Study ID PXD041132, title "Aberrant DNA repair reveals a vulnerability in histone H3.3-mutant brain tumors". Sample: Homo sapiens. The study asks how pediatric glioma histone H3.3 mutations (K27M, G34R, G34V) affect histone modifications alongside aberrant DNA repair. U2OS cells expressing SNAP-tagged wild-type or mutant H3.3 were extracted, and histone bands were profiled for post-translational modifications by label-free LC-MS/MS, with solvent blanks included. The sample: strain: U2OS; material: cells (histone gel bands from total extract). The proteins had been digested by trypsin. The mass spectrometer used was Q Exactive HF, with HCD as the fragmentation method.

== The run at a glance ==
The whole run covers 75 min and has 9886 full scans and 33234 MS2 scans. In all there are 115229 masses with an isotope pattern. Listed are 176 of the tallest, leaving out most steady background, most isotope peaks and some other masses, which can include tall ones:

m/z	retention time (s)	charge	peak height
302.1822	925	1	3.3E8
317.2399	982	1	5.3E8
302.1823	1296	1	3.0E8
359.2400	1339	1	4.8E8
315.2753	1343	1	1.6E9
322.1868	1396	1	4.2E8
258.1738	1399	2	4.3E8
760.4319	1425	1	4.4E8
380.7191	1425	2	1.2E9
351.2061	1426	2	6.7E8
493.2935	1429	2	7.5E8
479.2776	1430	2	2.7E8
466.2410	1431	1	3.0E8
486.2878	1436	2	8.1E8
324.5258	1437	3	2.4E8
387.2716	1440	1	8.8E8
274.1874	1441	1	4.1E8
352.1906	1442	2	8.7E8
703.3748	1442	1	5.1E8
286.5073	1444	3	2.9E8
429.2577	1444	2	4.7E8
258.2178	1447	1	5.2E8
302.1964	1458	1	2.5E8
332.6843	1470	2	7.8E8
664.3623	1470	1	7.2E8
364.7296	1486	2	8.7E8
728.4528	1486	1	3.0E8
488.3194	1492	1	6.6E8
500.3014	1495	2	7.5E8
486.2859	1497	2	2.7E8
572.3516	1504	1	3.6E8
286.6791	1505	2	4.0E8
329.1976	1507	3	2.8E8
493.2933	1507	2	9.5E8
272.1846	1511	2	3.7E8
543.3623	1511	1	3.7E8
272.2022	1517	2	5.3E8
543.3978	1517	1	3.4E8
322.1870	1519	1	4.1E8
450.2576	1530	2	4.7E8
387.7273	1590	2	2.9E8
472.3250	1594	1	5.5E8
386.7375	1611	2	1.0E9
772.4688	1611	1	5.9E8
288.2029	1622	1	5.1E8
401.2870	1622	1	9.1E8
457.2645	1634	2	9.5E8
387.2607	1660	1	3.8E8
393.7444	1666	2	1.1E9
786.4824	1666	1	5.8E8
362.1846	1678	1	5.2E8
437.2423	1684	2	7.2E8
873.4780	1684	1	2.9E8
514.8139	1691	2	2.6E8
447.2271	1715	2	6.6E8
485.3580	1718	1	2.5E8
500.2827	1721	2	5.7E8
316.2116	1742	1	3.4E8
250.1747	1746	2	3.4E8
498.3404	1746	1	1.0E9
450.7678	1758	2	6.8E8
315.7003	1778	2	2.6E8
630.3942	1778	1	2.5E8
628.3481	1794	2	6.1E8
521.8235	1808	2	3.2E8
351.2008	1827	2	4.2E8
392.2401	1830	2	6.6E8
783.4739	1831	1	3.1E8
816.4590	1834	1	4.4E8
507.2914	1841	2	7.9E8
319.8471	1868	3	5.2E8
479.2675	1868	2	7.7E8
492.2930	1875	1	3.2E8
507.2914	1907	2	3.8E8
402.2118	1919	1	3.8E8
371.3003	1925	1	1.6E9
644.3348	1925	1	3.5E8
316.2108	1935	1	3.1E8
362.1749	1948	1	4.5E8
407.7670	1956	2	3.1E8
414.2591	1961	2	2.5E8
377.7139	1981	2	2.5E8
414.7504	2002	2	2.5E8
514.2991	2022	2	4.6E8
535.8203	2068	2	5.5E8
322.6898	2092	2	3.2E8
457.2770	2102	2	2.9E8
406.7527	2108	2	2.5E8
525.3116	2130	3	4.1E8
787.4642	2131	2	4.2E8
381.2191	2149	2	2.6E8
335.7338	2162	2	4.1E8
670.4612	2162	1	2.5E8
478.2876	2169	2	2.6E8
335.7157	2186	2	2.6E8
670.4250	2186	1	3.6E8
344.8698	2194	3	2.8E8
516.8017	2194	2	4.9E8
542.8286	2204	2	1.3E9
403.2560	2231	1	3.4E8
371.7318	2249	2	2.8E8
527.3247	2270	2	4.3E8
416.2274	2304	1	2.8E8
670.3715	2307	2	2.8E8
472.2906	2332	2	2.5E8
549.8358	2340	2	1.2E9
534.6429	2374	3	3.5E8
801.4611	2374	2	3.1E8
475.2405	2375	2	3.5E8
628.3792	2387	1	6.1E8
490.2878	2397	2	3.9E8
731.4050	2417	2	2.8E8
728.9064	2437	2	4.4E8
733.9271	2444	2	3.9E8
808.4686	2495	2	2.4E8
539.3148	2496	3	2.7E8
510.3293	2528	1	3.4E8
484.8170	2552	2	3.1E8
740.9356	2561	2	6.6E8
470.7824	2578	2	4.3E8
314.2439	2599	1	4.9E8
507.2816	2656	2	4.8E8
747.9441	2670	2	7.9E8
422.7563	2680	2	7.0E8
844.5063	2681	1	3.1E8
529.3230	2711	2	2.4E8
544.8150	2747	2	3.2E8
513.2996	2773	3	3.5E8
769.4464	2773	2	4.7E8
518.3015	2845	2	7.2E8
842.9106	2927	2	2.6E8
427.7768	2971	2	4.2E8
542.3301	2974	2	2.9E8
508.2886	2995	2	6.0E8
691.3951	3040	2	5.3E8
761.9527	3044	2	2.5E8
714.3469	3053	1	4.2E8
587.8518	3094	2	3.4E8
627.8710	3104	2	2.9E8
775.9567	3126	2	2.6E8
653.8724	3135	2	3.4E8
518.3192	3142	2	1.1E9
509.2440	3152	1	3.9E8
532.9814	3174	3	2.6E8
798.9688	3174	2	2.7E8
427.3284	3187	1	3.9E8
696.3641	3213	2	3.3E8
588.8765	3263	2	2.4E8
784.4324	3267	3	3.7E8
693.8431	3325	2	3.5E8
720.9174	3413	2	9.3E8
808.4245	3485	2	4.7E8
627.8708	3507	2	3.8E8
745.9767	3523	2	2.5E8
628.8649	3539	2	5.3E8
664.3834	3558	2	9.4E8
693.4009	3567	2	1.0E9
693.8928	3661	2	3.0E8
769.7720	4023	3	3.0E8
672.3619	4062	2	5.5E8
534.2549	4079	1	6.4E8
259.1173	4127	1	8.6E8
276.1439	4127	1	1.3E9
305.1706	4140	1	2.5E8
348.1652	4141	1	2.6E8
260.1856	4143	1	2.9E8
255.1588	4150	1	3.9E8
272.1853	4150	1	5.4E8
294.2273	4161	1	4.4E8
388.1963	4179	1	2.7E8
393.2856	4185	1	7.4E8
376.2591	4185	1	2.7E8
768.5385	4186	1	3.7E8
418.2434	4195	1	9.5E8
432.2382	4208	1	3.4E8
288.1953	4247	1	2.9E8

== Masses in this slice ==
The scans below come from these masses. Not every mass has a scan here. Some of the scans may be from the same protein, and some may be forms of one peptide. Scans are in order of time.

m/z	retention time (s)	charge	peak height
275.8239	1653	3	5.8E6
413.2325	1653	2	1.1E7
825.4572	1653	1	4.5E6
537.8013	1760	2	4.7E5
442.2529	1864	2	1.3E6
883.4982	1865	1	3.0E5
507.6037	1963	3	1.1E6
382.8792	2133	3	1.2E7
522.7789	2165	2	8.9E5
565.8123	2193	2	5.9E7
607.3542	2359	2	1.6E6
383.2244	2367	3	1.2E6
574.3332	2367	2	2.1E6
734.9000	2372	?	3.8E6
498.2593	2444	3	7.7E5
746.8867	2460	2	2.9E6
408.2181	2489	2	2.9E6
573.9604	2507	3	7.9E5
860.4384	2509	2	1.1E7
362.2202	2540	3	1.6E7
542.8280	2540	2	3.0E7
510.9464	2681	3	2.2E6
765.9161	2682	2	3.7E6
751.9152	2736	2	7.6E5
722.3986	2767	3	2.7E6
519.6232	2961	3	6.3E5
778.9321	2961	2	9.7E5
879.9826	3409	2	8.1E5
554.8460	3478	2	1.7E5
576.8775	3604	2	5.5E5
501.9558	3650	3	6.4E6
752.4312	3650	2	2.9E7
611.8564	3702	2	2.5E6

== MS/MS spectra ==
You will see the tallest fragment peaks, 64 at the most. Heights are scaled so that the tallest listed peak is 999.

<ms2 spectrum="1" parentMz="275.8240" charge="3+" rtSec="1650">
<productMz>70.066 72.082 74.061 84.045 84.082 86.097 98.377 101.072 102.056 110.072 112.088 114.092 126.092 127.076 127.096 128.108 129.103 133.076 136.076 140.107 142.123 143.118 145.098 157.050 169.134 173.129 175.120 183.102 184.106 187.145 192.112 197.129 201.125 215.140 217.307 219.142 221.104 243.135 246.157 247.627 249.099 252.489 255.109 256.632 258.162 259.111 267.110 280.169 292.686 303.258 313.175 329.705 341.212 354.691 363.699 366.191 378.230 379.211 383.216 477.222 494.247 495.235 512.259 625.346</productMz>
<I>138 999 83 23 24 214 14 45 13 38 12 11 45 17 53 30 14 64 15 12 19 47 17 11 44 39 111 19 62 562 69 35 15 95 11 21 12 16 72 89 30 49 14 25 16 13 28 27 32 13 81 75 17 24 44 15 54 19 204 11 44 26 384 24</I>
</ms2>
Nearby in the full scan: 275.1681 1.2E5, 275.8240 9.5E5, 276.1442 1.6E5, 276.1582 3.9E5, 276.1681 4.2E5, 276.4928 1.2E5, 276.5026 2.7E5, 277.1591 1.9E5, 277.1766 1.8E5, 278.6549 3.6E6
Candidate sequences: {"VTIEHAR": "almost certain, 99%"}
From: Serine/arginine-rich splicing factor 5 (SRSF5, Q13243)
Matched peaks: y1 = 175.120, y2 = 246.157, y3 = 383.216, y3 2+ = 192.112, y4 = 512.259, y4 2+ = 256.632, y5 = 625.346, y5 2+ = 313.175, y6 2+ = 363.699, b2 = 201.125, y3-NH3 = 366.191, y4-H2O = 494.247, y4-NH3 = 495.235, y4-H2O 2+ = 247.627, y6-H2O 2+ = 354.691, a2 = 173.129, int TI-CO = 187.145, int TI-H2O = 197.129, int TI = 215.140, int IE = 243.135, int EH-H2O = 249.099, int EH = 267.110, immonium V = 72.082, immonium T = 74.061, immonium E-H2O = 84.045, immonium L/I = 86.097, immonium E = 102.056, immonium H = 110.072, immonium R-NH3 = 112.088

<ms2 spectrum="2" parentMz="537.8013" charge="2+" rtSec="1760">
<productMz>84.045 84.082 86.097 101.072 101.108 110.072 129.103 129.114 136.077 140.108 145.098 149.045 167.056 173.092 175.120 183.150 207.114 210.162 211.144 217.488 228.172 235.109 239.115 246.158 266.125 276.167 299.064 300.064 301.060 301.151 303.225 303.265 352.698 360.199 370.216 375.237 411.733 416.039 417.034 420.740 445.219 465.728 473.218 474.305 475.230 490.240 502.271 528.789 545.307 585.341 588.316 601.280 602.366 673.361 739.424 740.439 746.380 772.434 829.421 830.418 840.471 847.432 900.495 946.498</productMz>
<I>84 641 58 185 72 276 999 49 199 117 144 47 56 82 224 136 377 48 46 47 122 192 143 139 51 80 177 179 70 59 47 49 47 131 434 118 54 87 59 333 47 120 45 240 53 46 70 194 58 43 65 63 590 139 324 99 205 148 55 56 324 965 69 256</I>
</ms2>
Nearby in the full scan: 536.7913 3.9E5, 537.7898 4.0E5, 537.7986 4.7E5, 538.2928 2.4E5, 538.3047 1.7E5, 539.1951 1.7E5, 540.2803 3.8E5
Candidate sequences: {"KVTGTLDANR": "almost certain, 99%"}
From: Fascin (FSCN1, Q16658)
Matched peaks: y1 = 175.120, y3 = 360.199, y4 = 475.230, y5 = 588.316, y7 = 746.380, y8 = 847.432, y9 = 946.498, b2 = 228.172, b9 = 900.495, y8-H2O = 829.421, y8-NH3 = 830.418, b2-H2O = 210.162, b2-NH3 = 211.144, a1 = 101.108, p-H2O 2+ = 528.789, immonium K-NH3 = 84.082, immonium L/I = 86.097, immonium R = 129.114

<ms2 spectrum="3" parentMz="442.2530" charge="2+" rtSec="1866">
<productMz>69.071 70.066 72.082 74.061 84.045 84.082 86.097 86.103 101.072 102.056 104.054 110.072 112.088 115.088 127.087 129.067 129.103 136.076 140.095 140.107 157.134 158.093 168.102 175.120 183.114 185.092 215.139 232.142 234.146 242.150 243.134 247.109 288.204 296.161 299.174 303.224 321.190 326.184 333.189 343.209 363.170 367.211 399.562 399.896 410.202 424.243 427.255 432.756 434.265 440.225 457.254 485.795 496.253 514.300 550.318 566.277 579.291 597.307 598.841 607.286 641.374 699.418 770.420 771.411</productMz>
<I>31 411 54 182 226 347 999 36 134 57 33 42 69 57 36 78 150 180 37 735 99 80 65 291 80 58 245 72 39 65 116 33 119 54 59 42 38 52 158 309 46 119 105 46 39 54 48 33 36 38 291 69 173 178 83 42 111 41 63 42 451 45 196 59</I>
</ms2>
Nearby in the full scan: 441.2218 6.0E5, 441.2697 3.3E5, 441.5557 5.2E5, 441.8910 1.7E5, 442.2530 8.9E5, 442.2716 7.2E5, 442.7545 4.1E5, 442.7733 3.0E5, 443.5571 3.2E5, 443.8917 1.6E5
Candidate sequences: {"IEK(+56.03)NPAR": "highly likely, 90%"}
From: Paraspeckle component 1 (PSPC1, Q8WXF1)
Matched peaks: y1 = 175.120, y3 = 343.209, y4 = 457.254, y5 = 641.374, y5 2+ = 321.190, y6 = 770.420, b2 = 243.134, b3 = 427.255, y1-NH3 = 158.093, y3-NH3 = 326.184, y4-NH3 = 440.225, a2 = 215.139, int K(+56.03)N = 299.174, immonium P = 70.066, immonium E-H2O = 84.045, immonium L/I = 86.097, immonium E = 102.056, immonium R-NH3 = 112.088

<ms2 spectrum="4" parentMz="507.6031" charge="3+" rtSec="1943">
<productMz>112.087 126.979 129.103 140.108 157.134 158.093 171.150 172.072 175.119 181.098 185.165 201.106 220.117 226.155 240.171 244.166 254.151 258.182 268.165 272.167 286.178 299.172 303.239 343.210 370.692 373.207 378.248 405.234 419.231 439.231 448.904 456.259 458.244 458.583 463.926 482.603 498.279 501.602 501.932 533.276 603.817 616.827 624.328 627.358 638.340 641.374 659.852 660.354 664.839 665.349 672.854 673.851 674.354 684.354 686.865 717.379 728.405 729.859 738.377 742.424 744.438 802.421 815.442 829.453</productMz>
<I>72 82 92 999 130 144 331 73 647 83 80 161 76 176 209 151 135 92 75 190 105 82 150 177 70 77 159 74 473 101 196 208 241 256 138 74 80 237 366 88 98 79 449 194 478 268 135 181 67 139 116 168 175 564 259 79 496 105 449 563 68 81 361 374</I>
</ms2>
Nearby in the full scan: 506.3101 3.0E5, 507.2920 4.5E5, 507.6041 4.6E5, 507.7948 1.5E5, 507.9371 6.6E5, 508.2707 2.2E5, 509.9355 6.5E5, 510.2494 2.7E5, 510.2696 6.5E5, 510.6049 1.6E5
Candidate sequences: unknown

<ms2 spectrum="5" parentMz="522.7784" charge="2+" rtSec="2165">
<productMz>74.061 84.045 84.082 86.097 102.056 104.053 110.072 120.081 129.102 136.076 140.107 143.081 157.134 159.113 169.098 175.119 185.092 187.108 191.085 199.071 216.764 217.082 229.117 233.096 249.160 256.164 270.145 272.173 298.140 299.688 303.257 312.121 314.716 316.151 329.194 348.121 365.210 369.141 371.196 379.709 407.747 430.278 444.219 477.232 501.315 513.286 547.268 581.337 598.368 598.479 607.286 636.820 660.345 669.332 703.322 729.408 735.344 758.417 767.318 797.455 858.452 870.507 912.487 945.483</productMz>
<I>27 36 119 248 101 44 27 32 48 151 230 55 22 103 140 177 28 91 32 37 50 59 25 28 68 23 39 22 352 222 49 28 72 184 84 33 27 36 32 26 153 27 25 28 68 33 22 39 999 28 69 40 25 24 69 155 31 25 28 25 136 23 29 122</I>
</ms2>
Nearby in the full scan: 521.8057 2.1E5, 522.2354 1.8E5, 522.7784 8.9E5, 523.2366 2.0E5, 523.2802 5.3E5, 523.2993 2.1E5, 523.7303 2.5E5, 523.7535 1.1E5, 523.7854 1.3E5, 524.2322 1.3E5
Candidate sequences: {"VSEMPAAK(+56.03)R": "highly likely, 90%"}
From: General transcription factor IIF subunit 1 (GTF2F1, P35269)
Matched peaks: y1 = 175.119, y3 = 430.278, y4 = 501.315, y5 = 598.368, y5 2+ = 299.688, y6 = 729.408, y6 2+ = 365.210, y7 = 858.452, y8 = 945.483, b2 = 187.108, b3 = 316.151, y5-NH3 = 581.337, b2-H2O = 169.098, b3-H2O = 298.140, a2 = 159.113, int AA = 143.081, int SE-H2O = 199.071, int SE = 217.082, int AK(+56.03) = 256.164, int SEM = 348.121, immonium E-H2O = 84.045, immonium E = 102.056, immonium M = 104.053

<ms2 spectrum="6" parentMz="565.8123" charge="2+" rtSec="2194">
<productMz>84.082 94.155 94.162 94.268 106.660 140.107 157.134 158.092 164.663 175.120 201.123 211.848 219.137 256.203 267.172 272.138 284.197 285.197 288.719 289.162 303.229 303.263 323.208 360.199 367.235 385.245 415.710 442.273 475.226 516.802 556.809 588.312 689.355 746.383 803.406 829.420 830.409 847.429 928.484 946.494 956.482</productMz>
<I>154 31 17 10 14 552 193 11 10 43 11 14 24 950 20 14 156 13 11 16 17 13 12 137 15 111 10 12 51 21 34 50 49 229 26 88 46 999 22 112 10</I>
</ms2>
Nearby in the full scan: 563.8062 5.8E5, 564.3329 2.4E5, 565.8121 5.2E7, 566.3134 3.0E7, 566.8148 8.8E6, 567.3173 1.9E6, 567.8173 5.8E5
Compared with scan 2, this peptide measures about 56.02 Da heavier. The peaks in common include scan 2's y1, y3, y4, y5, y7, y8 and y9. Moved by the same mass: scan 2's b2 to 284.197.
Candidate sequences: {"K(+56.03)VTGTLDANR": "highly likely, 85%", "(+56.03)-KVTGTLDANR": "less likely, 5%"}
The site of the modification is ambiguous.
From: Fascin (FSCN1, Q16658)
Matched peaks under the best match: y1 = 175.120, y2 = 289.162, y3 = 360.199, y4 = 475.226, y5 = 588.312, y6 = 689.355, y7 = 746.383, y8 = 847.429, y9 = 946.494, b2 = 284.197, b3 = 385.245, b4 = 442.273, y1-NH3 = 158.092, y2-NH3 = 272.138, y8-H2O = 829.420, y8-NH3 = 830.409, y8-NH3 2+ = 415.710, y9-H2O = 928.484, b2-NH3 = 267.172, b3-H2O = 367.235, a1 = 157.134, a2 = 256.203, p-H2O 2+ = 556.809, int VT = 201.123

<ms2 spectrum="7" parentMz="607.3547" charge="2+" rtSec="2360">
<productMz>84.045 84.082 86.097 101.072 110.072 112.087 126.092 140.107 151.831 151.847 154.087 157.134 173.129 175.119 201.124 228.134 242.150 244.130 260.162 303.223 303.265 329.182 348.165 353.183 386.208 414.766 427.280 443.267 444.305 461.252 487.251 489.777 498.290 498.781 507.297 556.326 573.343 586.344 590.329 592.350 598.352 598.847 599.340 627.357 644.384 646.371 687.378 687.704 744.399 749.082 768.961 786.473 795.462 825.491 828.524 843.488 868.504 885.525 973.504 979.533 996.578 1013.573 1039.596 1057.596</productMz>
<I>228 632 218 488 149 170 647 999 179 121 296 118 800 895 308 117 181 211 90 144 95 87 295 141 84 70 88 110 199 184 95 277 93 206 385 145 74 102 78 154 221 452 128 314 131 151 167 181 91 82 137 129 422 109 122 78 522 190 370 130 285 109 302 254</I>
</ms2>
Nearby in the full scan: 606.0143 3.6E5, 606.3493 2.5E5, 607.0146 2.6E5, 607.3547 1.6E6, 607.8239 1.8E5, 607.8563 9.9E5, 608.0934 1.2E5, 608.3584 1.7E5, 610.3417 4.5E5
Candidate sequences: {"SLQGK(+56.03)AELRR": "more likely than not, 80%", "ISQLQAELRR": "less likely, 10%"}
Another sequence also explains some of the peaks.
From: Dihydroorotate dehydrogenase (quinone), mitochondrial (DHODH, Q02127), if the peptide is right
Matched peaks under the best match: y1 = 175.119, y3 = 444.305, y4 = 573.343, y5 = 644.384, y7 = 885.525, y7 2+ = 443.267, y8 2+ = 507.297, b2 = 201.124, b3 = 329.182, b4 = 386.208, b9 = 1039.596, y3-NH3 = 427.280, y4-NH3 = 556.326, y5-NH3 = 627.357, y7-NH3 = 868.504, y8-H2O 2+ = 498.290, y8-NH3 2+ = 498.781, a2 = 173.129, p-H2O 2+ = 598.352, p-NH3 2+ = 598.847, int LQ = 242.150, immonium E-H2O = 84.045, immonium L/I = 86.097, immonium Q = 101.072, immonium R-NH3 = 112.087

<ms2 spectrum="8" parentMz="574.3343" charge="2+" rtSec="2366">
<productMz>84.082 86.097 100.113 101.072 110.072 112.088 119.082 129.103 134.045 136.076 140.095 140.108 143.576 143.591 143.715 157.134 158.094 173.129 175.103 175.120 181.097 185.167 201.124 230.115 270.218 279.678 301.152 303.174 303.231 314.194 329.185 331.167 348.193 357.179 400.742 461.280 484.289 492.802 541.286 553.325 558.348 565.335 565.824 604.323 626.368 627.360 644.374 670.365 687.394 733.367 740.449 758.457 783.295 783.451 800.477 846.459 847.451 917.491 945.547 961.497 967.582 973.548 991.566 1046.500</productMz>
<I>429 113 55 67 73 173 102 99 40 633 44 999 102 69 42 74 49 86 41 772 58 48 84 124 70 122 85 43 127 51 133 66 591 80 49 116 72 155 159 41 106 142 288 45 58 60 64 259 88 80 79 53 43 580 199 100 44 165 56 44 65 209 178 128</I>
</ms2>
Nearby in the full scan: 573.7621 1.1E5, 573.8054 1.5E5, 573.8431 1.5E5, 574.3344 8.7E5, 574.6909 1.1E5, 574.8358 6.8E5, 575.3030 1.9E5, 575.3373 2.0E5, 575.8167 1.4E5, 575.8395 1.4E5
Candidate sequences: {"YK(+56.03)IENIRR": "highly likely, 90%"}
From: Ubiquitin carboxyl-terminal hydrolase isozyme L5 (UCHL5, Q9Y5K5)
Matched peaks: y1 = 175.120, y4 = 558.348, y4 2+ = 279.678, y5 = 687.394, y6 = 800.477, y6 2+ = 400.742, y7 2+ = 492.802, b2 = 348.193, b3 = 461.280, b7 = 973.548, y1-NH3 = 158.094, y2-NH3 = 314.194, y5-NH3 = 670.365, y6-NH3 = 783.451, y7-NH3 2+ = 484.289, b2-NH3 = 331.167, p-H2O 2+ = 565.335, p-NH3 2+ = 565.824, int IEN = 357.179, immonium L/I = 86.097, immonium R-NH3 = 112.088, immonium Y = 136.076

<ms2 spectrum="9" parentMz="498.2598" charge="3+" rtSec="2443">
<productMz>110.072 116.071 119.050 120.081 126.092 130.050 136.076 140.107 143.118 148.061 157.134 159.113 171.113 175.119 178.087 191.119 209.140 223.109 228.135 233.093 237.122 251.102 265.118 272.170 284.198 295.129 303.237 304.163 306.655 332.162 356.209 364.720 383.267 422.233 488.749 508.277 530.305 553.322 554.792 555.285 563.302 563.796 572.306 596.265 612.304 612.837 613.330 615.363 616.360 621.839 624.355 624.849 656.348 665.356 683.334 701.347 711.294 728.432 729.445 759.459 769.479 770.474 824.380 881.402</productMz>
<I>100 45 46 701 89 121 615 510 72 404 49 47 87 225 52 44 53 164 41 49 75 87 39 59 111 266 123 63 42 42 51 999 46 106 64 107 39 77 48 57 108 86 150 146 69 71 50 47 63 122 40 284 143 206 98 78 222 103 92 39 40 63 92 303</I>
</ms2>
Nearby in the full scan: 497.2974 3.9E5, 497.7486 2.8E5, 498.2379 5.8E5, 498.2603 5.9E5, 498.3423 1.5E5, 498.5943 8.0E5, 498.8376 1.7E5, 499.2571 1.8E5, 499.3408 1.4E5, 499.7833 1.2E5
Candidate sequences: {"YSVQTADHRFLR": "almost certain, 99%"}
From: Fascin (FSCN1, Q16658)
Matched peaks: y1 = 175.119, y5 = 728.432, y5 2+ = 364.720, y6 2+ = 422.233, y8 2+ = 508.277, y9 2+ = 572.306, y10 2+ = 621.839, y11 2+ = 665.356, b2 = 251.102, y5-NH3 2+ = 356.209, y9-H2O 2+ = 563.302, y9-NH3 2+ = 563.796, y10-H2O 2+ = 612.837, y10-NH3 2+ = 613.330, y11-H2O 2+ = 656.348, b2-H2O = 233.093, b3-H2O = 332.162, a2 = 223.109, int VQ = 228.135, immonium H = 110.072, immonium F = 120.081, immonium Y = 136.076

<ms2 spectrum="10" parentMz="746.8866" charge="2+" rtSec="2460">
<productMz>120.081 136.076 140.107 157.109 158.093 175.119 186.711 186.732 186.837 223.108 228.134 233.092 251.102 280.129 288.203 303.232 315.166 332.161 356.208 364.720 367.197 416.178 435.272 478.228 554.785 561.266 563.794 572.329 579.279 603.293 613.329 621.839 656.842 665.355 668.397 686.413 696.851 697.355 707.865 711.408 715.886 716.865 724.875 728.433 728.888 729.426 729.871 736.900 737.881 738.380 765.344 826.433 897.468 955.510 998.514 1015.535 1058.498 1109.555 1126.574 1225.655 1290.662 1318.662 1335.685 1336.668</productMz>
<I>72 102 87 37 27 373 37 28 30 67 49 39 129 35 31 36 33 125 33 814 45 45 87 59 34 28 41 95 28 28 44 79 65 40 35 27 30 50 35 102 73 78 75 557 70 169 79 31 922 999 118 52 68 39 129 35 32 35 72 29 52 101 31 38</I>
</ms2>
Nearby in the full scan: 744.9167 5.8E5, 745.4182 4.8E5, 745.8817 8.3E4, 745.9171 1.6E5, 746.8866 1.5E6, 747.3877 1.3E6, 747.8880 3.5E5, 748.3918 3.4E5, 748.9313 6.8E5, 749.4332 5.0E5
The same neutral mass as scan 9, in a different charge state and at about the same time. The peaks in common include scan 9's b2, y1, y5, y10 2+ and y11 2+.
Candidate sequences: {"YSVQTADHRFLR": "almost certain, 99%"}
From: Fascin (FSCN1, Q16658)
Matched peaks: y1 = 175.119, y2 = 288.203, y3 = 435.272, y5 = 728.433, y8 = 1015.535, y10 2+ = 621.839, y11 2+ = 665.355, b2 = 251.102, b4 = 478.228, b5 = 579.279, b7 = 765.344, b9 = 1058.498, b10 2+ = 603.293, b11 = 1318.662, y1-H2O = 157.109, y1-NH3 = 158.093, y5-NH3 = 711.408, y6-NH3 = 826.433, y7-NH3 = 897.468, y8-NH3 = 998.514, y9-NH3 = 1126.574, y9-NH3 2+ = 563.794, y10-NH3 = 1225.655, y10-NH3 2+ = 613.329, y11-NH3 2+ = 656.842, b2-H2O = 233.092, b3-H2O = 332.161, b5-H2O = 561.266, a2 = 223.108, a11 = 1290.662, p-H2O 2+ = 737.881, p-NH3 2+ = 738.380, int VQ = 228.134, int SVQ = 315.166, int QTAD = 416.178, immonium F = 120.081, immonium Y = 136.076

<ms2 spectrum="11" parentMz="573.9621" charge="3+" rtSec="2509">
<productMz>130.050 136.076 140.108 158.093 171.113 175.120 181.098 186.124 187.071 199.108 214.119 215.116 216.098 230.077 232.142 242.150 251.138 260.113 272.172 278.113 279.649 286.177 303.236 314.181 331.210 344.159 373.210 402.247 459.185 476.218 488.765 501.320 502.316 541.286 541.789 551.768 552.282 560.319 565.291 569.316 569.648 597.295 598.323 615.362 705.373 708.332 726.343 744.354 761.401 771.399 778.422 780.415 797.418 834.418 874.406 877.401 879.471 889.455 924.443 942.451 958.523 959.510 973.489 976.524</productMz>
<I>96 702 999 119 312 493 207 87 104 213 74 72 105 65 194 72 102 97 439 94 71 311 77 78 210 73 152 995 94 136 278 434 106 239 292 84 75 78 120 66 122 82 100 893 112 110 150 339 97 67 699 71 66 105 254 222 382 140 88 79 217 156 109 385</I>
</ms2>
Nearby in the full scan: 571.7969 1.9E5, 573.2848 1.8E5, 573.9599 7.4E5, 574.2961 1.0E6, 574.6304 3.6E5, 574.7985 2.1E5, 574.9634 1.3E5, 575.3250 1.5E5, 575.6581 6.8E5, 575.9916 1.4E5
Candidate sequences: {"TK(+56.03)SQGGEPTYNVAVGR": "highly likely, 85%"}
From: Profilin-2 (PFN2, P35080)
Matched peaks: y1 = 175.120, y2 = 232.142, y3 = 331.210, y4 = 402.247, y5 = 501.320, y6 = 615.362, y7 = 778.422, y8 = 879.471, y9 = 976.524, y9 2+ = 488.765, b2 = 286.177, b3 = 373.210, b4 2+ = 251.138, b5 2+ = 279.649, b7 = 744.354, b9 = 942.451, y1-NH3 = 158.093, y2-NH3 = 215.116, y3-NH3 = 314.181, y7-NH3 = 761.401, y9-H2O = 958.523, b6-H2O = 597.295, b7-H2O = 726.343, b9-H2O = 924.443, int VA = 171.113, int PT-H2O = 181.098, int NV-CO = 186.124, int GE = 187.071, int PT = 199.108, int NV = 214.119, int SQ = 216.098, int YN = 278.113, int PTYN = 476.218, immonium Y = 136.076

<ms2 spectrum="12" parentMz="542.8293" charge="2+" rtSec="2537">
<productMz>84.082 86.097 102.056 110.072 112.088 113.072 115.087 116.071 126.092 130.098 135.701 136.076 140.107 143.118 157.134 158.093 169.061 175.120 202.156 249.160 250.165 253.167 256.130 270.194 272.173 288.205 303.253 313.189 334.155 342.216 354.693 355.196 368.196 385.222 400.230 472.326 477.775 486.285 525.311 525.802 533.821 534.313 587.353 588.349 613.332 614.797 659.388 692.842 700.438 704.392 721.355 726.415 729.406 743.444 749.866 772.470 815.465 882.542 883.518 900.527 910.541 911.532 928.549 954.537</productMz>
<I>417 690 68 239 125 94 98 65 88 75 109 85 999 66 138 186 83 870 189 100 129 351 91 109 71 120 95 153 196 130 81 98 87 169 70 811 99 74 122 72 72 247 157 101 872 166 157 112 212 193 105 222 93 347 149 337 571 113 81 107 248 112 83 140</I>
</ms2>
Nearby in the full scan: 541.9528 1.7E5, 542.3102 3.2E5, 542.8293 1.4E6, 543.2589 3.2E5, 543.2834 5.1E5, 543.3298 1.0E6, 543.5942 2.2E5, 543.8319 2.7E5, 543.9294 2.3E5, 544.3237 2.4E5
Candidate sequences: {"IRDIDLK(+56.03)R": "highly likely, 90%"}
From: Serine/arginine-rich splicing factor 5 (SRSF5, Q13243)
Matched peaks: y1 = 175.120, y3 = 472.326, y4 = 587.353, y5 = 700.438, y6 = 815.465, y7 2+ = 486.285, b2 = 270.194, b3 = 385.222, b5 = 613.332, b6 = 726.415, b7 = 910.541, y1-NH3 = 158.093, y2-NH3 = 342.216, y7-NH3 = 954.537, y7-NH3 2+ = 477.775, b2-NH3 = 253.167, b3-NH3 = 368.196, b6-NH3 2+ = 355.196, a7 = 882.542, p-H2O 2+ = 533.821, p-NH3 2+ = 534.313, immonium L/I = 86.097, immonium R-NH3 = 112.088

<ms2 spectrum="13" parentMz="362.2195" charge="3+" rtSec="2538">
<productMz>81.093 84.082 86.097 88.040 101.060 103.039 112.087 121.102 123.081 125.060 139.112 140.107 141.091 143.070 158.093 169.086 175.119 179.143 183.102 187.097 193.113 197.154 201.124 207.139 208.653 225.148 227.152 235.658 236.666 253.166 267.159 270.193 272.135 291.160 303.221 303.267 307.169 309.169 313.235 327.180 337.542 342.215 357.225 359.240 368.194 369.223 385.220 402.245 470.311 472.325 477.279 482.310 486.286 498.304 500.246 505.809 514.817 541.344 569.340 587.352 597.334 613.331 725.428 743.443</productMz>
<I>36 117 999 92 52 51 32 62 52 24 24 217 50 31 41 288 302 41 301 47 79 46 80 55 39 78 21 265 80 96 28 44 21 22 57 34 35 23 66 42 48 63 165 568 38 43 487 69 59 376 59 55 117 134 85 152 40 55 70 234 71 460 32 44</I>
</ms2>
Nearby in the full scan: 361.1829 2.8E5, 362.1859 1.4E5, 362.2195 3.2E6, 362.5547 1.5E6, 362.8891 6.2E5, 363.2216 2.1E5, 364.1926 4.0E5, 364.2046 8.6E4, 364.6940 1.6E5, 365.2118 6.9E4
Same neutral mass as scan 12, in a different charge state and at about the same time. Recurring here: scan 12's b2, b3, b5, y1, y3, y4 and y7 2+.
Candidate sequences: {"IRDIDLK(+56.03)R": "highly likely, 90%"}
From: Serine/arginine-rich splicing factor 5 (SRSF5, Q13243)
Matched peaks: y1 = 175.119, y2 = 359.240, y3 = 472.325, y3 2+ = 236.666, y4 = 587.352, y7 2+ = 486.286, b2 = 270.193, b3 = 385.220, b3 2+ = 193.113, b4 = 498.304, b5 = 613.331, b5 2+ = 307.169, y1-NH3 = 158.093, y2-NH3 = 342.215, y4-H2O = 569.340, y7-H2O 2+ = 477.279, b2-NH3 = 253.166, b3-NH3 = 368.194, a3 = 357.225, a4 = 470.311, int RD = 272.135, int RDID = 500.246, immonium L/I = 86.097, immonium D = 88.040, immonium R-NH3 = 112.087

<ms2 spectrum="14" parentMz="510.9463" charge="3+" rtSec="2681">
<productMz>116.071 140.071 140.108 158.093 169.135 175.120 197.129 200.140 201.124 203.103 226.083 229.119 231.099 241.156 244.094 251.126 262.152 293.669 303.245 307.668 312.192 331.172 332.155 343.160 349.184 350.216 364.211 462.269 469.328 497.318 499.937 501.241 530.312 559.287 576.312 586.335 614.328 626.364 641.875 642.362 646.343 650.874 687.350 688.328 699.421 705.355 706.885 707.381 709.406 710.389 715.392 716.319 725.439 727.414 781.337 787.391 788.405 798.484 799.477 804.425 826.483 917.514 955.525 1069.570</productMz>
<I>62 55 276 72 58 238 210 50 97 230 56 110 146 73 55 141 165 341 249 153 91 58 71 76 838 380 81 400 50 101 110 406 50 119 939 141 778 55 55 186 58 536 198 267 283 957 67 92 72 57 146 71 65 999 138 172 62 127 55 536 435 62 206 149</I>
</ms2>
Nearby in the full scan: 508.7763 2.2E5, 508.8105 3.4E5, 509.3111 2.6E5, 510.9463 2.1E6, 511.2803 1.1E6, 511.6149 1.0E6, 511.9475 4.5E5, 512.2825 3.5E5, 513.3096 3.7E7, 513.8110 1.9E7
Candidate sequences: {"TENRLIVENLSSR": "almost certain, 99%"}
From: Serine/arginine-rich splicing factor 5 (SRSF5, Q13243)
Matched peaks: y1 = 175.120, y2 = 262.152, y3 = 349.184, y4 = 462.269, y5 = 576.312, y6 = 705.355, y7 = 804.425, y8 = 917.514, y11 2+ = 650.874, y12 2+ = 715.392, b2 = 231.099, b4 = 501.241, b4 2+ = 251.126, b5 = 614.328, b5 2+ = 307.668, b6 = 727.414, b6 2+ = 364.211, b7 = 826.483, b8 = 955.525, b9 = 1069.570, y1-NH3 = 158.093, y3-H2O = 331.172, y3-NH3 = 332.155, y5-NH3 = 559.287, y6-H2O = 687.350, y6-NH3 = 688.328, y7-NH3 = 787.391, y11-NH3 2+ = 642.362, y12-NH3 2+ = 706.885, b6-H2O = 709.406, b6-NH3 = 710.389, a2 = 203.103, a5 = 586.335, a6 = 699.421, a7 = 798.484, int LS = 201.124, int EN-H2O = 226.083, int VE = 229.119, int EN = 244.094, int VEN = 343.160, y12-NH3 2+ iso1 = 707.381

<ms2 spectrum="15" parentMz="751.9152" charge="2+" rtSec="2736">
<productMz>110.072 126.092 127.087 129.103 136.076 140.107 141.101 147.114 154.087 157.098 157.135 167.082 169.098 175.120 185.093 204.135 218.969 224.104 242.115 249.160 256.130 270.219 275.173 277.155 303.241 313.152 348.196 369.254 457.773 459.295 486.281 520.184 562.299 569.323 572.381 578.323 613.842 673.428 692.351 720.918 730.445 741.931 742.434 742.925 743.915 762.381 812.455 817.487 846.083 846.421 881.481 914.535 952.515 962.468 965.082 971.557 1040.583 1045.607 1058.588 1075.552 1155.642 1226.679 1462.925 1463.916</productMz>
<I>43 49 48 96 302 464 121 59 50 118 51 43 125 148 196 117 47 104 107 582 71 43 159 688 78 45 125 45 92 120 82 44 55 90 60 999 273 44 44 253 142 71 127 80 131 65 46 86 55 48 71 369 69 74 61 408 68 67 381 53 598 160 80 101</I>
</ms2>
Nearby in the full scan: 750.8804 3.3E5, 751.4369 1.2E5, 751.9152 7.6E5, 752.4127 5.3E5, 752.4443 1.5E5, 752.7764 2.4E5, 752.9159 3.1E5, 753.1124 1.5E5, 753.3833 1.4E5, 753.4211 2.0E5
Candidate sequences: {"YLAPSGPSGTLK(+56.03)AGK": "highly likely, 90%"}
From: Fascin (FSCN1, Q16658)
Matched peaks: y1 = 147.114, y2 = 204.135, y3 = 275.173, y4 = 459.295, y5 = 572.381, y6 = 673.428, y7 = 730.445, y8 = 817.487, y9 = 914.535, y9 2+ = 457.773, y10 = 971.557, y10 2+ = 486.281, y11 = 1058.588, y12 = 1155.642, y12 2+ = 578.323, y13 = 1226.679, y13 2+ = 613.842, b2 = 277.155, b3 = 348.196, y1-H2O = 129.103, y11-H2O = 1040.583, y12-H2O 2+ = 569.323, a2 = 249.160, int AP-CO = 141.101, int PS-CO = 157.098, int PS-H2O = 167.082, int AP = 169.098, int PS = 185.093, int PSG-H2O = 224.104, int PSG = 242.115, int APS = 256.130, int APSG = 313.152, int LK(+56.03)A = 369.254, immonium Y = 136.076

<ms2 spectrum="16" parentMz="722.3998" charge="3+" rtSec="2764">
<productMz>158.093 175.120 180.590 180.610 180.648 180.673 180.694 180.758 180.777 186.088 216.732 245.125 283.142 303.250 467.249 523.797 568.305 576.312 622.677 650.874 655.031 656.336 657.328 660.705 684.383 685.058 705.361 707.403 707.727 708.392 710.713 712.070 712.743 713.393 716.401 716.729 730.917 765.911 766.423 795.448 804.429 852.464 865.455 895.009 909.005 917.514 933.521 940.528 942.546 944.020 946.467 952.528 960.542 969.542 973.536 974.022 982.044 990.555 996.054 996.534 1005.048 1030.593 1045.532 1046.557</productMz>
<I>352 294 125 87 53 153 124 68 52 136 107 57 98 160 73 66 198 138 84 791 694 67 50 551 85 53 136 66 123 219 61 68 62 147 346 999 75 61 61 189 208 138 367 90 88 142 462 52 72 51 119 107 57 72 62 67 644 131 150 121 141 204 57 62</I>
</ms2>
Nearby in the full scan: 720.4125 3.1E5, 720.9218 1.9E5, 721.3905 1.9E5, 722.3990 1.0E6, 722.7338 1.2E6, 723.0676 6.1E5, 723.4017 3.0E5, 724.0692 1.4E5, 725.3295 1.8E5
Against scan 14, this peptide measures about 634.36 Da heavier. Shared peaks include that scan's y1, y5, y6, y7, y8 and y11 2+. Moved by the same mass, divided by the ion's charge: that scan's b2 to 865.455 (b8 here), b4 2+ to 568.305 (b10 2+ here).
Candidate sequences: {"NAPPVRTENRLIVENLSSR": "almost certain, 99%"}
From: Serine/arginine-rich splicing factor 5 (SRSF5, Q13243)
Matched peaks: y1 = 175.120, y5 = 576.312, y6 = 705.361, y7 = 804.429, y8 = 917.514, y9 = 1030.593, y11 2+ = 650.874, y13 2+ = 765.911, y17 2+ = 990.555, y17 3+ = 660.705, y18 3+ = 684.383, b2 = 186.088, b3 = 283.142, b8 = 865.455, b10 2+ = 568.305, b13 2+ = 730.917, b14 2+ = 795.448, b15 2+ = 852.464, b16 2+ = 909.005, b17 2+ = 952.528, b18 2+ = 996.054, y2-NH3 = 245.125, y16-NH3 2+ = 933.521, y17-NH3 2+ = 982.044, b17-NH3 2+ = 944.020, a2 = 158.093, p-H2O 3+ = 716.401, p-NH3 3+ = 716.729

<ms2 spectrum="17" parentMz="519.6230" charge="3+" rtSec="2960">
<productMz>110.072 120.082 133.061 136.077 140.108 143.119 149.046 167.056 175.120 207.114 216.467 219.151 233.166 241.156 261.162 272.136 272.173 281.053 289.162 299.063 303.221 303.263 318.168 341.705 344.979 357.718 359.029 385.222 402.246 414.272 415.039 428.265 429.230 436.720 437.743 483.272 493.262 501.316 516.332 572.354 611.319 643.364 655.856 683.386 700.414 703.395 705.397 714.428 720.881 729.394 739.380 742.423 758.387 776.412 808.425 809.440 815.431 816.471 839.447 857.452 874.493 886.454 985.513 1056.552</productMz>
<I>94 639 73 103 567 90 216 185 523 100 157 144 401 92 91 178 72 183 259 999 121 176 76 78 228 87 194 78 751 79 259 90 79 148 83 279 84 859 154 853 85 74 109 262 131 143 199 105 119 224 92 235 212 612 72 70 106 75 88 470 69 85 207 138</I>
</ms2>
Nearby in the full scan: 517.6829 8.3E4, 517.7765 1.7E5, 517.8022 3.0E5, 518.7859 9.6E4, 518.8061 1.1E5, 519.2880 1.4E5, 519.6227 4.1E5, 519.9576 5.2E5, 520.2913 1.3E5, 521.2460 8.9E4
Candidate sequences: {"VFRLPEDQAVINR": "almost certain, 99%"}
From: Dihydroorotate dehydrogenase (quinone), mitochondrial (DHODH, Q02127)
Matched peaks: y1 = 175.120, y2 = 289.162, y3 = 402.246, y4 = 501.316, y5 = 572.354, y6 = 700.414, y7 = 815.431, y11 2+ = 655.856, y12 2+ = 729.394, b4 = 516.332, b6 = 742.423, b7 = 857.452, b7 2+ = 429.230, b8 = 985.513, b8 2+ = 493.262, b9 = 1056.552, y2-NH3 = 272.136, y3-NH3 = 385.222, y6-NH3 = 683.386, y12-NH3 2+ = 720.881, b7-H2O = 839.447, a2 = 219.151, a6 = 714.428, immonium F = 120.082

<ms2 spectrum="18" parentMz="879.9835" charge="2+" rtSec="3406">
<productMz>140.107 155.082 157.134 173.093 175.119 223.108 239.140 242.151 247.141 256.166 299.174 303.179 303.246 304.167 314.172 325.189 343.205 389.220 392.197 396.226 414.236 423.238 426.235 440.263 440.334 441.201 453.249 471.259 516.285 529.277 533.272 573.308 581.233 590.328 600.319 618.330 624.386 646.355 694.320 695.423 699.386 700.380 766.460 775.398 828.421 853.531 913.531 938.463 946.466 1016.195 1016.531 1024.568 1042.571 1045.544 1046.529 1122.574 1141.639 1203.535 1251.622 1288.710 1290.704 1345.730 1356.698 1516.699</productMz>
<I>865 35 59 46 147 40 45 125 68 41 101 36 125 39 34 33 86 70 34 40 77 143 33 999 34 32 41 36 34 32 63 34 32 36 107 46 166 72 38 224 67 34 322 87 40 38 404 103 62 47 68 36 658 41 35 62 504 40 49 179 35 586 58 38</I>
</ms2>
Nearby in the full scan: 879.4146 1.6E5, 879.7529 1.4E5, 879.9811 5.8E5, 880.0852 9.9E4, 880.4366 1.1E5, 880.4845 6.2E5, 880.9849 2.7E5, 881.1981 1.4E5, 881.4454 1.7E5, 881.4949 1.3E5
Candidate sequences: {"ATGK(+56.03)GFVEFAAK(+56.03)PPAR": "highly likely, 90%"}
From: Paraspeckle component 1 (PSPC1, Q8WXF1)
Matched peaks: y1 = 175.119, y4 = 440.263, y5 = 624.386, y6 = 695.423, y7 = 766.460, y8 = 913.531, y9 = 1042.571, y10 = 1141.639, y11 = 1288.710, y12 = 1345.730, b2 = 173.093, b4 = 414.236, b5 = 471.259, b6 = 618.330, y4-NH3 = 423.238, y9-H2O = 1024.568, b2-H2O = 155.082, b4-H2O = 396.226, b5-H2O = 453.249, b6-H2O = 600.319, b7-H2O = 699.386, b8-H2O = 828.421, b10-H2O = 1046.529, a6 = 590.328, int GK(+56.03) = 242.151, int AK(+56.03) = 256.166, int GK(+56.03)G = 299.174, int GFV = 304.167, int K(+56.03)GF = 389.220

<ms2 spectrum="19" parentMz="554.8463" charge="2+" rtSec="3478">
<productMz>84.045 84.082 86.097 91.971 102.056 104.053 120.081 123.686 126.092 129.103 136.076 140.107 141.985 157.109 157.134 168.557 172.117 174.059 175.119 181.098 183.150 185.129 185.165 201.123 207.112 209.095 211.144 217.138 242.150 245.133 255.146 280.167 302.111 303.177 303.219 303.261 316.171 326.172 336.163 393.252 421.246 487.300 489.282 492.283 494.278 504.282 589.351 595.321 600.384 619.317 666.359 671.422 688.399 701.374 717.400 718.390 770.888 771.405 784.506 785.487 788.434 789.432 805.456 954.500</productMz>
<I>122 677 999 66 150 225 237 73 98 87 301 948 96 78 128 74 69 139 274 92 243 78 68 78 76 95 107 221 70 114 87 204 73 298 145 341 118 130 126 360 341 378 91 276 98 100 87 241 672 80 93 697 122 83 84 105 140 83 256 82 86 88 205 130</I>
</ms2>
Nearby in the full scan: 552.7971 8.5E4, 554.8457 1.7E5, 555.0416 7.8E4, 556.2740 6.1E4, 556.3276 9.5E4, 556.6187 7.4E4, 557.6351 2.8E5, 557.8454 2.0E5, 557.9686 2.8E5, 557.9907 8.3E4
Candidate sequences: {"QPVLAIK(+56.03)GAR": "highly likely, 90%"}
From: Replication protein A 70 kDa DNA-binding subunit (RPA1, P27694)
Matched peaks: y1 = 175.119, y3 = 303.177, y4 = 487.300, y5 = 600.384, y6 = 671.422, y7 = 784.506, y1-H2O = 157.109, b2-NH3 = 209.095, b4-NH3 = 421.246, b5-NH3 = 492.283, immonium Q-NH3 = 84.045, immonium L/I = 86.097

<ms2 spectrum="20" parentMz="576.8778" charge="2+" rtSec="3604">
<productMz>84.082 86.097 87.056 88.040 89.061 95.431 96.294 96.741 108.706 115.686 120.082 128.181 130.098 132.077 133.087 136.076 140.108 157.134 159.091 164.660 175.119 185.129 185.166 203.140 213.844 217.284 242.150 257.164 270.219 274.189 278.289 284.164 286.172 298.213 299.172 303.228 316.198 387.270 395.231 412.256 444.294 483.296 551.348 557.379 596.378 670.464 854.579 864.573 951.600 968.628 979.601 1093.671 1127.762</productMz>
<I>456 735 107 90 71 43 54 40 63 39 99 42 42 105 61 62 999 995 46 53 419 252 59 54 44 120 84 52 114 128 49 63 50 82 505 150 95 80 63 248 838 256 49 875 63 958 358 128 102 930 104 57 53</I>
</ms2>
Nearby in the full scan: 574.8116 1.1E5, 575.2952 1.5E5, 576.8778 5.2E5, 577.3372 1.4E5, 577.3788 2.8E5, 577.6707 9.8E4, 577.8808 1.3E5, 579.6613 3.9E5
Candidate sequences: {"AINK(+56.03)LIGLVR": "highly likely, 90%"}
From: Glutamyl-tRNA(Gln) amidotransferase subunit B, mitochondrial (GATB, O75879)
Matched peaks: y1 = 175.119, y2 = 274.189, y3 = 387.270, y4 = 444.294, y5 = 557.379, y6 = 670.464, y7 = 854.579, y8 = 968.628, b2 = 185.129, b3 = 299.172, b4 = 483.296, b5 = 596.378, y2-NH3 = 257.164, y8-NH3 = 951.600, a2 = 157.134, int K(+56.03)L-CO = 270.219, int K(+56.03)L = 298.213, int INK(+56.03) = 412.256, immonium L/I = 86.097, immonium N = 87.056

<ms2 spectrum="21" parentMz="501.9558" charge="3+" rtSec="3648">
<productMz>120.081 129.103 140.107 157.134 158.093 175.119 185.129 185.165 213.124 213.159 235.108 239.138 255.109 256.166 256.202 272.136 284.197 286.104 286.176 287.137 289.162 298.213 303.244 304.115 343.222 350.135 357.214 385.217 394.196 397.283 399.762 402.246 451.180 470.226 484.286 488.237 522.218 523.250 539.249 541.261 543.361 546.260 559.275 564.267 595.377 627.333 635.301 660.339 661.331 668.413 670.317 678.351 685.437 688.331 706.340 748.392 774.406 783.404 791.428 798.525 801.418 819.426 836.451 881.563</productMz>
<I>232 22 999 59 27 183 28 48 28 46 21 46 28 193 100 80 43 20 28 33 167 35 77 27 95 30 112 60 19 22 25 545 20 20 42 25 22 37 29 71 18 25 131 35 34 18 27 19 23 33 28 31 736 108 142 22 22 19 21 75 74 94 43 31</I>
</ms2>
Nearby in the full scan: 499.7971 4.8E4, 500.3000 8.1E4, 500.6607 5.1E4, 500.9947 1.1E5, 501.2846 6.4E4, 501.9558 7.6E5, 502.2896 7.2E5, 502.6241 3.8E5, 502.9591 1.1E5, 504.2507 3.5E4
Candidate sequences: {"AK(+56.03)TSDFLK(+56.03)VLNR": "highly likely, 85%"}
From: Actin-related protein 2/3 complex subunit 2 (ARPC2, O15144)
Matched peaks: y1 = 175.119, y2 = 289.162, y3 = 402.246, y5 = 685.437, y5 2+ = 343.222, y6 = 798.525, y6 2+ = 399.762, b2 = 256.166, b3 = 357.214, b5 = 559.275, b6 = 706.340, b7 = 819.426, y1-NH3 = 158.093, y2-NH3 = 272.136, y3-NH3 = 385.217, y4-NH3 = 484.286, y5-NH3 = 668.413, b2-NH3 = 239.138, b5-H2O = 541.261, b6-H2O = 688.331, b7-H2O = 801.418, a6 = 678.351, a7 = 791.428, int VL-CO = 185.165, int VL = 213.159, int K(+56.03)V-CO = 256.202, int K(+56.03)V = 284.197, int TSD-H2O = 286.104, int K(+56.03)T = 286.176, int LK(+56.03) = 298.213, int TSD = 304.115, int SDF = 350.135, int LK(+56.03)V = 397.283, int TSDF = 451.180, int K(+56.03)TSD = 488.237, immonium F = 120.081

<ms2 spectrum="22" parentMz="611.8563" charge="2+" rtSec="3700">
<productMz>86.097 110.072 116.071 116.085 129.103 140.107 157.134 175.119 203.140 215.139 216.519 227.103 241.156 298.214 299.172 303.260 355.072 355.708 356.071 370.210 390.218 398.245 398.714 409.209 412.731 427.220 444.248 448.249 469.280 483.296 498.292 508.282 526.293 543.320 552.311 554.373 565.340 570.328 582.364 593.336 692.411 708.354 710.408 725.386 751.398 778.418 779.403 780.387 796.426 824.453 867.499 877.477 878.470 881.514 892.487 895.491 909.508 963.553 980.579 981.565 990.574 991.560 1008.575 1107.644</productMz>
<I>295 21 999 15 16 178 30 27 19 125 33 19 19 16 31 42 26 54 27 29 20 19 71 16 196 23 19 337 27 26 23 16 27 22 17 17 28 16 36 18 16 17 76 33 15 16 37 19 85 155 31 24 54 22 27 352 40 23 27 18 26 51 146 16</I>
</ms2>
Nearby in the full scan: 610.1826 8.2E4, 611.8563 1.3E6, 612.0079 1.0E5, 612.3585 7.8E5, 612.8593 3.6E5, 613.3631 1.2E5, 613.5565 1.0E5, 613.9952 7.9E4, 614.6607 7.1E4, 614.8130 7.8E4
Candidate sequences: {"VPESIK(+56.03)NALVP": "highly likely, 85%"}
From: 3'(2'),5'-bisphosphate nucleotidase 1 (BPNT1, O95861)
Matched peaks: y1 = 116.071, y2 = 215.139, b5 = 526.293, b6 = 710.408, b6 2+ = 355.708, b7 = 824.453, b7 2+ = 412.731, b8 = 895.491, b8 2+ = 448.249, b9 = 1008.575, b10 = 1107.644, b5-H2O = 508.282, b8-H2O = 877.477, b8-NH3 = 878.470, b9-H2O = 990.574, a5 = 498.292, a8 = 867.499, a9 = 980.579, int PE = 227.103, int IK(+56.03) = 298.214, int K(+56.03)N = 299.172, int K(+56.03)NA = 370.210, int PESI = 427.220, int IK(+56.03)NA = 483.296, int PESIK(+56.03)N = 725.386, immonium L/I = 86.097

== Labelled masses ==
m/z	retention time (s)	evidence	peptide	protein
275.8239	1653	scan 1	VTIEHAR	SRSF5
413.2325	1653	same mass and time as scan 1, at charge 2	VTIEHAR	SRSF5
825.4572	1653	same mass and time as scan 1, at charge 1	VTIEHAR	SRSF5
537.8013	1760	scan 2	KVTGTLDANR	FSCN1
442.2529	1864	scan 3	IEK(+56.03)NPAR	PSPC1
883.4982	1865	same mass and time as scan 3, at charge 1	IEK(+56.03)NPAR	PSPC1
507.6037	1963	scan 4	unknown	-
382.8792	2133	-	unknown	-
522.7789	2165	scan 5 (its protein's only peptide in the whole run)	VSEMPAAK(+56.03)R	GTF2F1 (rests on one peptide)
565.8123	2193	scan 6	K(+56.03)VTGTLDANR (site uncertain)	FSCN1
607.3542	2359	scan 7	SLQGK(+56.03)AELRR (uncertain)	DHODH, if the peptide is right
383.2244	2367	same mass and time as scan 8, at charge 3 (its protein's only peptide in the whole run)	YK(+56.03)IENIRR	UCHL5 (rests on one peptide)
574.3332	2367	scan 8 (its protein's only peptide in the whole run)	YK(+56.03)IENIRR	UCHL5 (rests on one peptide)
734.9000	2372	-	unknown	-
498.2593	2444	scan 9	YSVQTADHRFLR	FSCN1
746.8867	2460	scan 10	YSVQTADHRFLR	FSCN1
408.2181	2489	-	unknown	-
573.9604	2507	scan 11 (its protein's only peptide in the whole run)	TK(+56.03)SQGGEPTYNVAVGR	PFN2 (rests on one peptide)
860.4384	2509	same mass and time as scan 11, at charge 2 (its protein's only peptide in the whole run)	TK(+56.03)SQGGEPTYNVAVGR	PFN2 (rests on one peptide)
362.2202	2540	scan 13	IRDIDLK(+56.03)R	SRSF5
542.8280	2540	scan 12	IRDIDLK(+56.03)R	SRSF5
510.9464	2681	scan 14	TENRLIVENLSSR	SRSF5
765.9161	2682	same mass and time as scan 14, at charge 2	TENRLIVENLSSR	SRSF5
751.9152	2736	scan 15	YLAPSGPSGTLK(+56.03)AGK	FSCN1
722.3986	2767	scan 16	NAPPVRTENRLIVENLSSR	SRSF5
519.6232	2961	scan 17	VFRLPEDQAVINR	DHODH
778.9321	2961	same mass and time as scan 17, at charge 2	VFRLPEDQAVINR	DHODH
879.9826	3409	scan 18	ATGK(+56.03)GFVEFAAK(+56.03)PPAR	PSPC1
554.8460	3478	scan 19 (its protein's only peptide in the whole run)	QPVLAIK(+56.03)GAR	RPA1 (rests on one peptide)
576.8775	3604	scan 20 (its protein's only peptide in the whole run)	AINK(+56.03)LIGLVR	GATB (rests on one peptide)
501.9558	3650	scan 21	AK(+56.03)TSDFLK(+56.03)VLNR	ARPC2
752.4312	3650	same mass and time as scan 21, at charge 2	AK(+56.03)TSDFLK(+56.03)VLNR	ARPC2
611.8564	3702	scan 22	VPESIK(+56.03)NALVP	BPNT1

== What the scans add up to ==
- Scans 1, 12, 13, 14 and 16: 4 peptides of Serine/arginine-rich splicing factor 5 (SRSF5, Q13243). These scans cover residues 30-37, 67-73 and 100-118 of its 272 residues.
- Scans 2, 6, 9, 10 and 15: 3 peptides of Fascin (FSCN1, Q16658). These scans cover residues 186-197, 230-244 and 399-408 of its 493 residues.
- Scans 3 and 18: 2 peptides of Paraspeckle component 1 (PSPC1, Q8WXF1). These scans cover residues 12-18 and 195-210 of its 523 residues.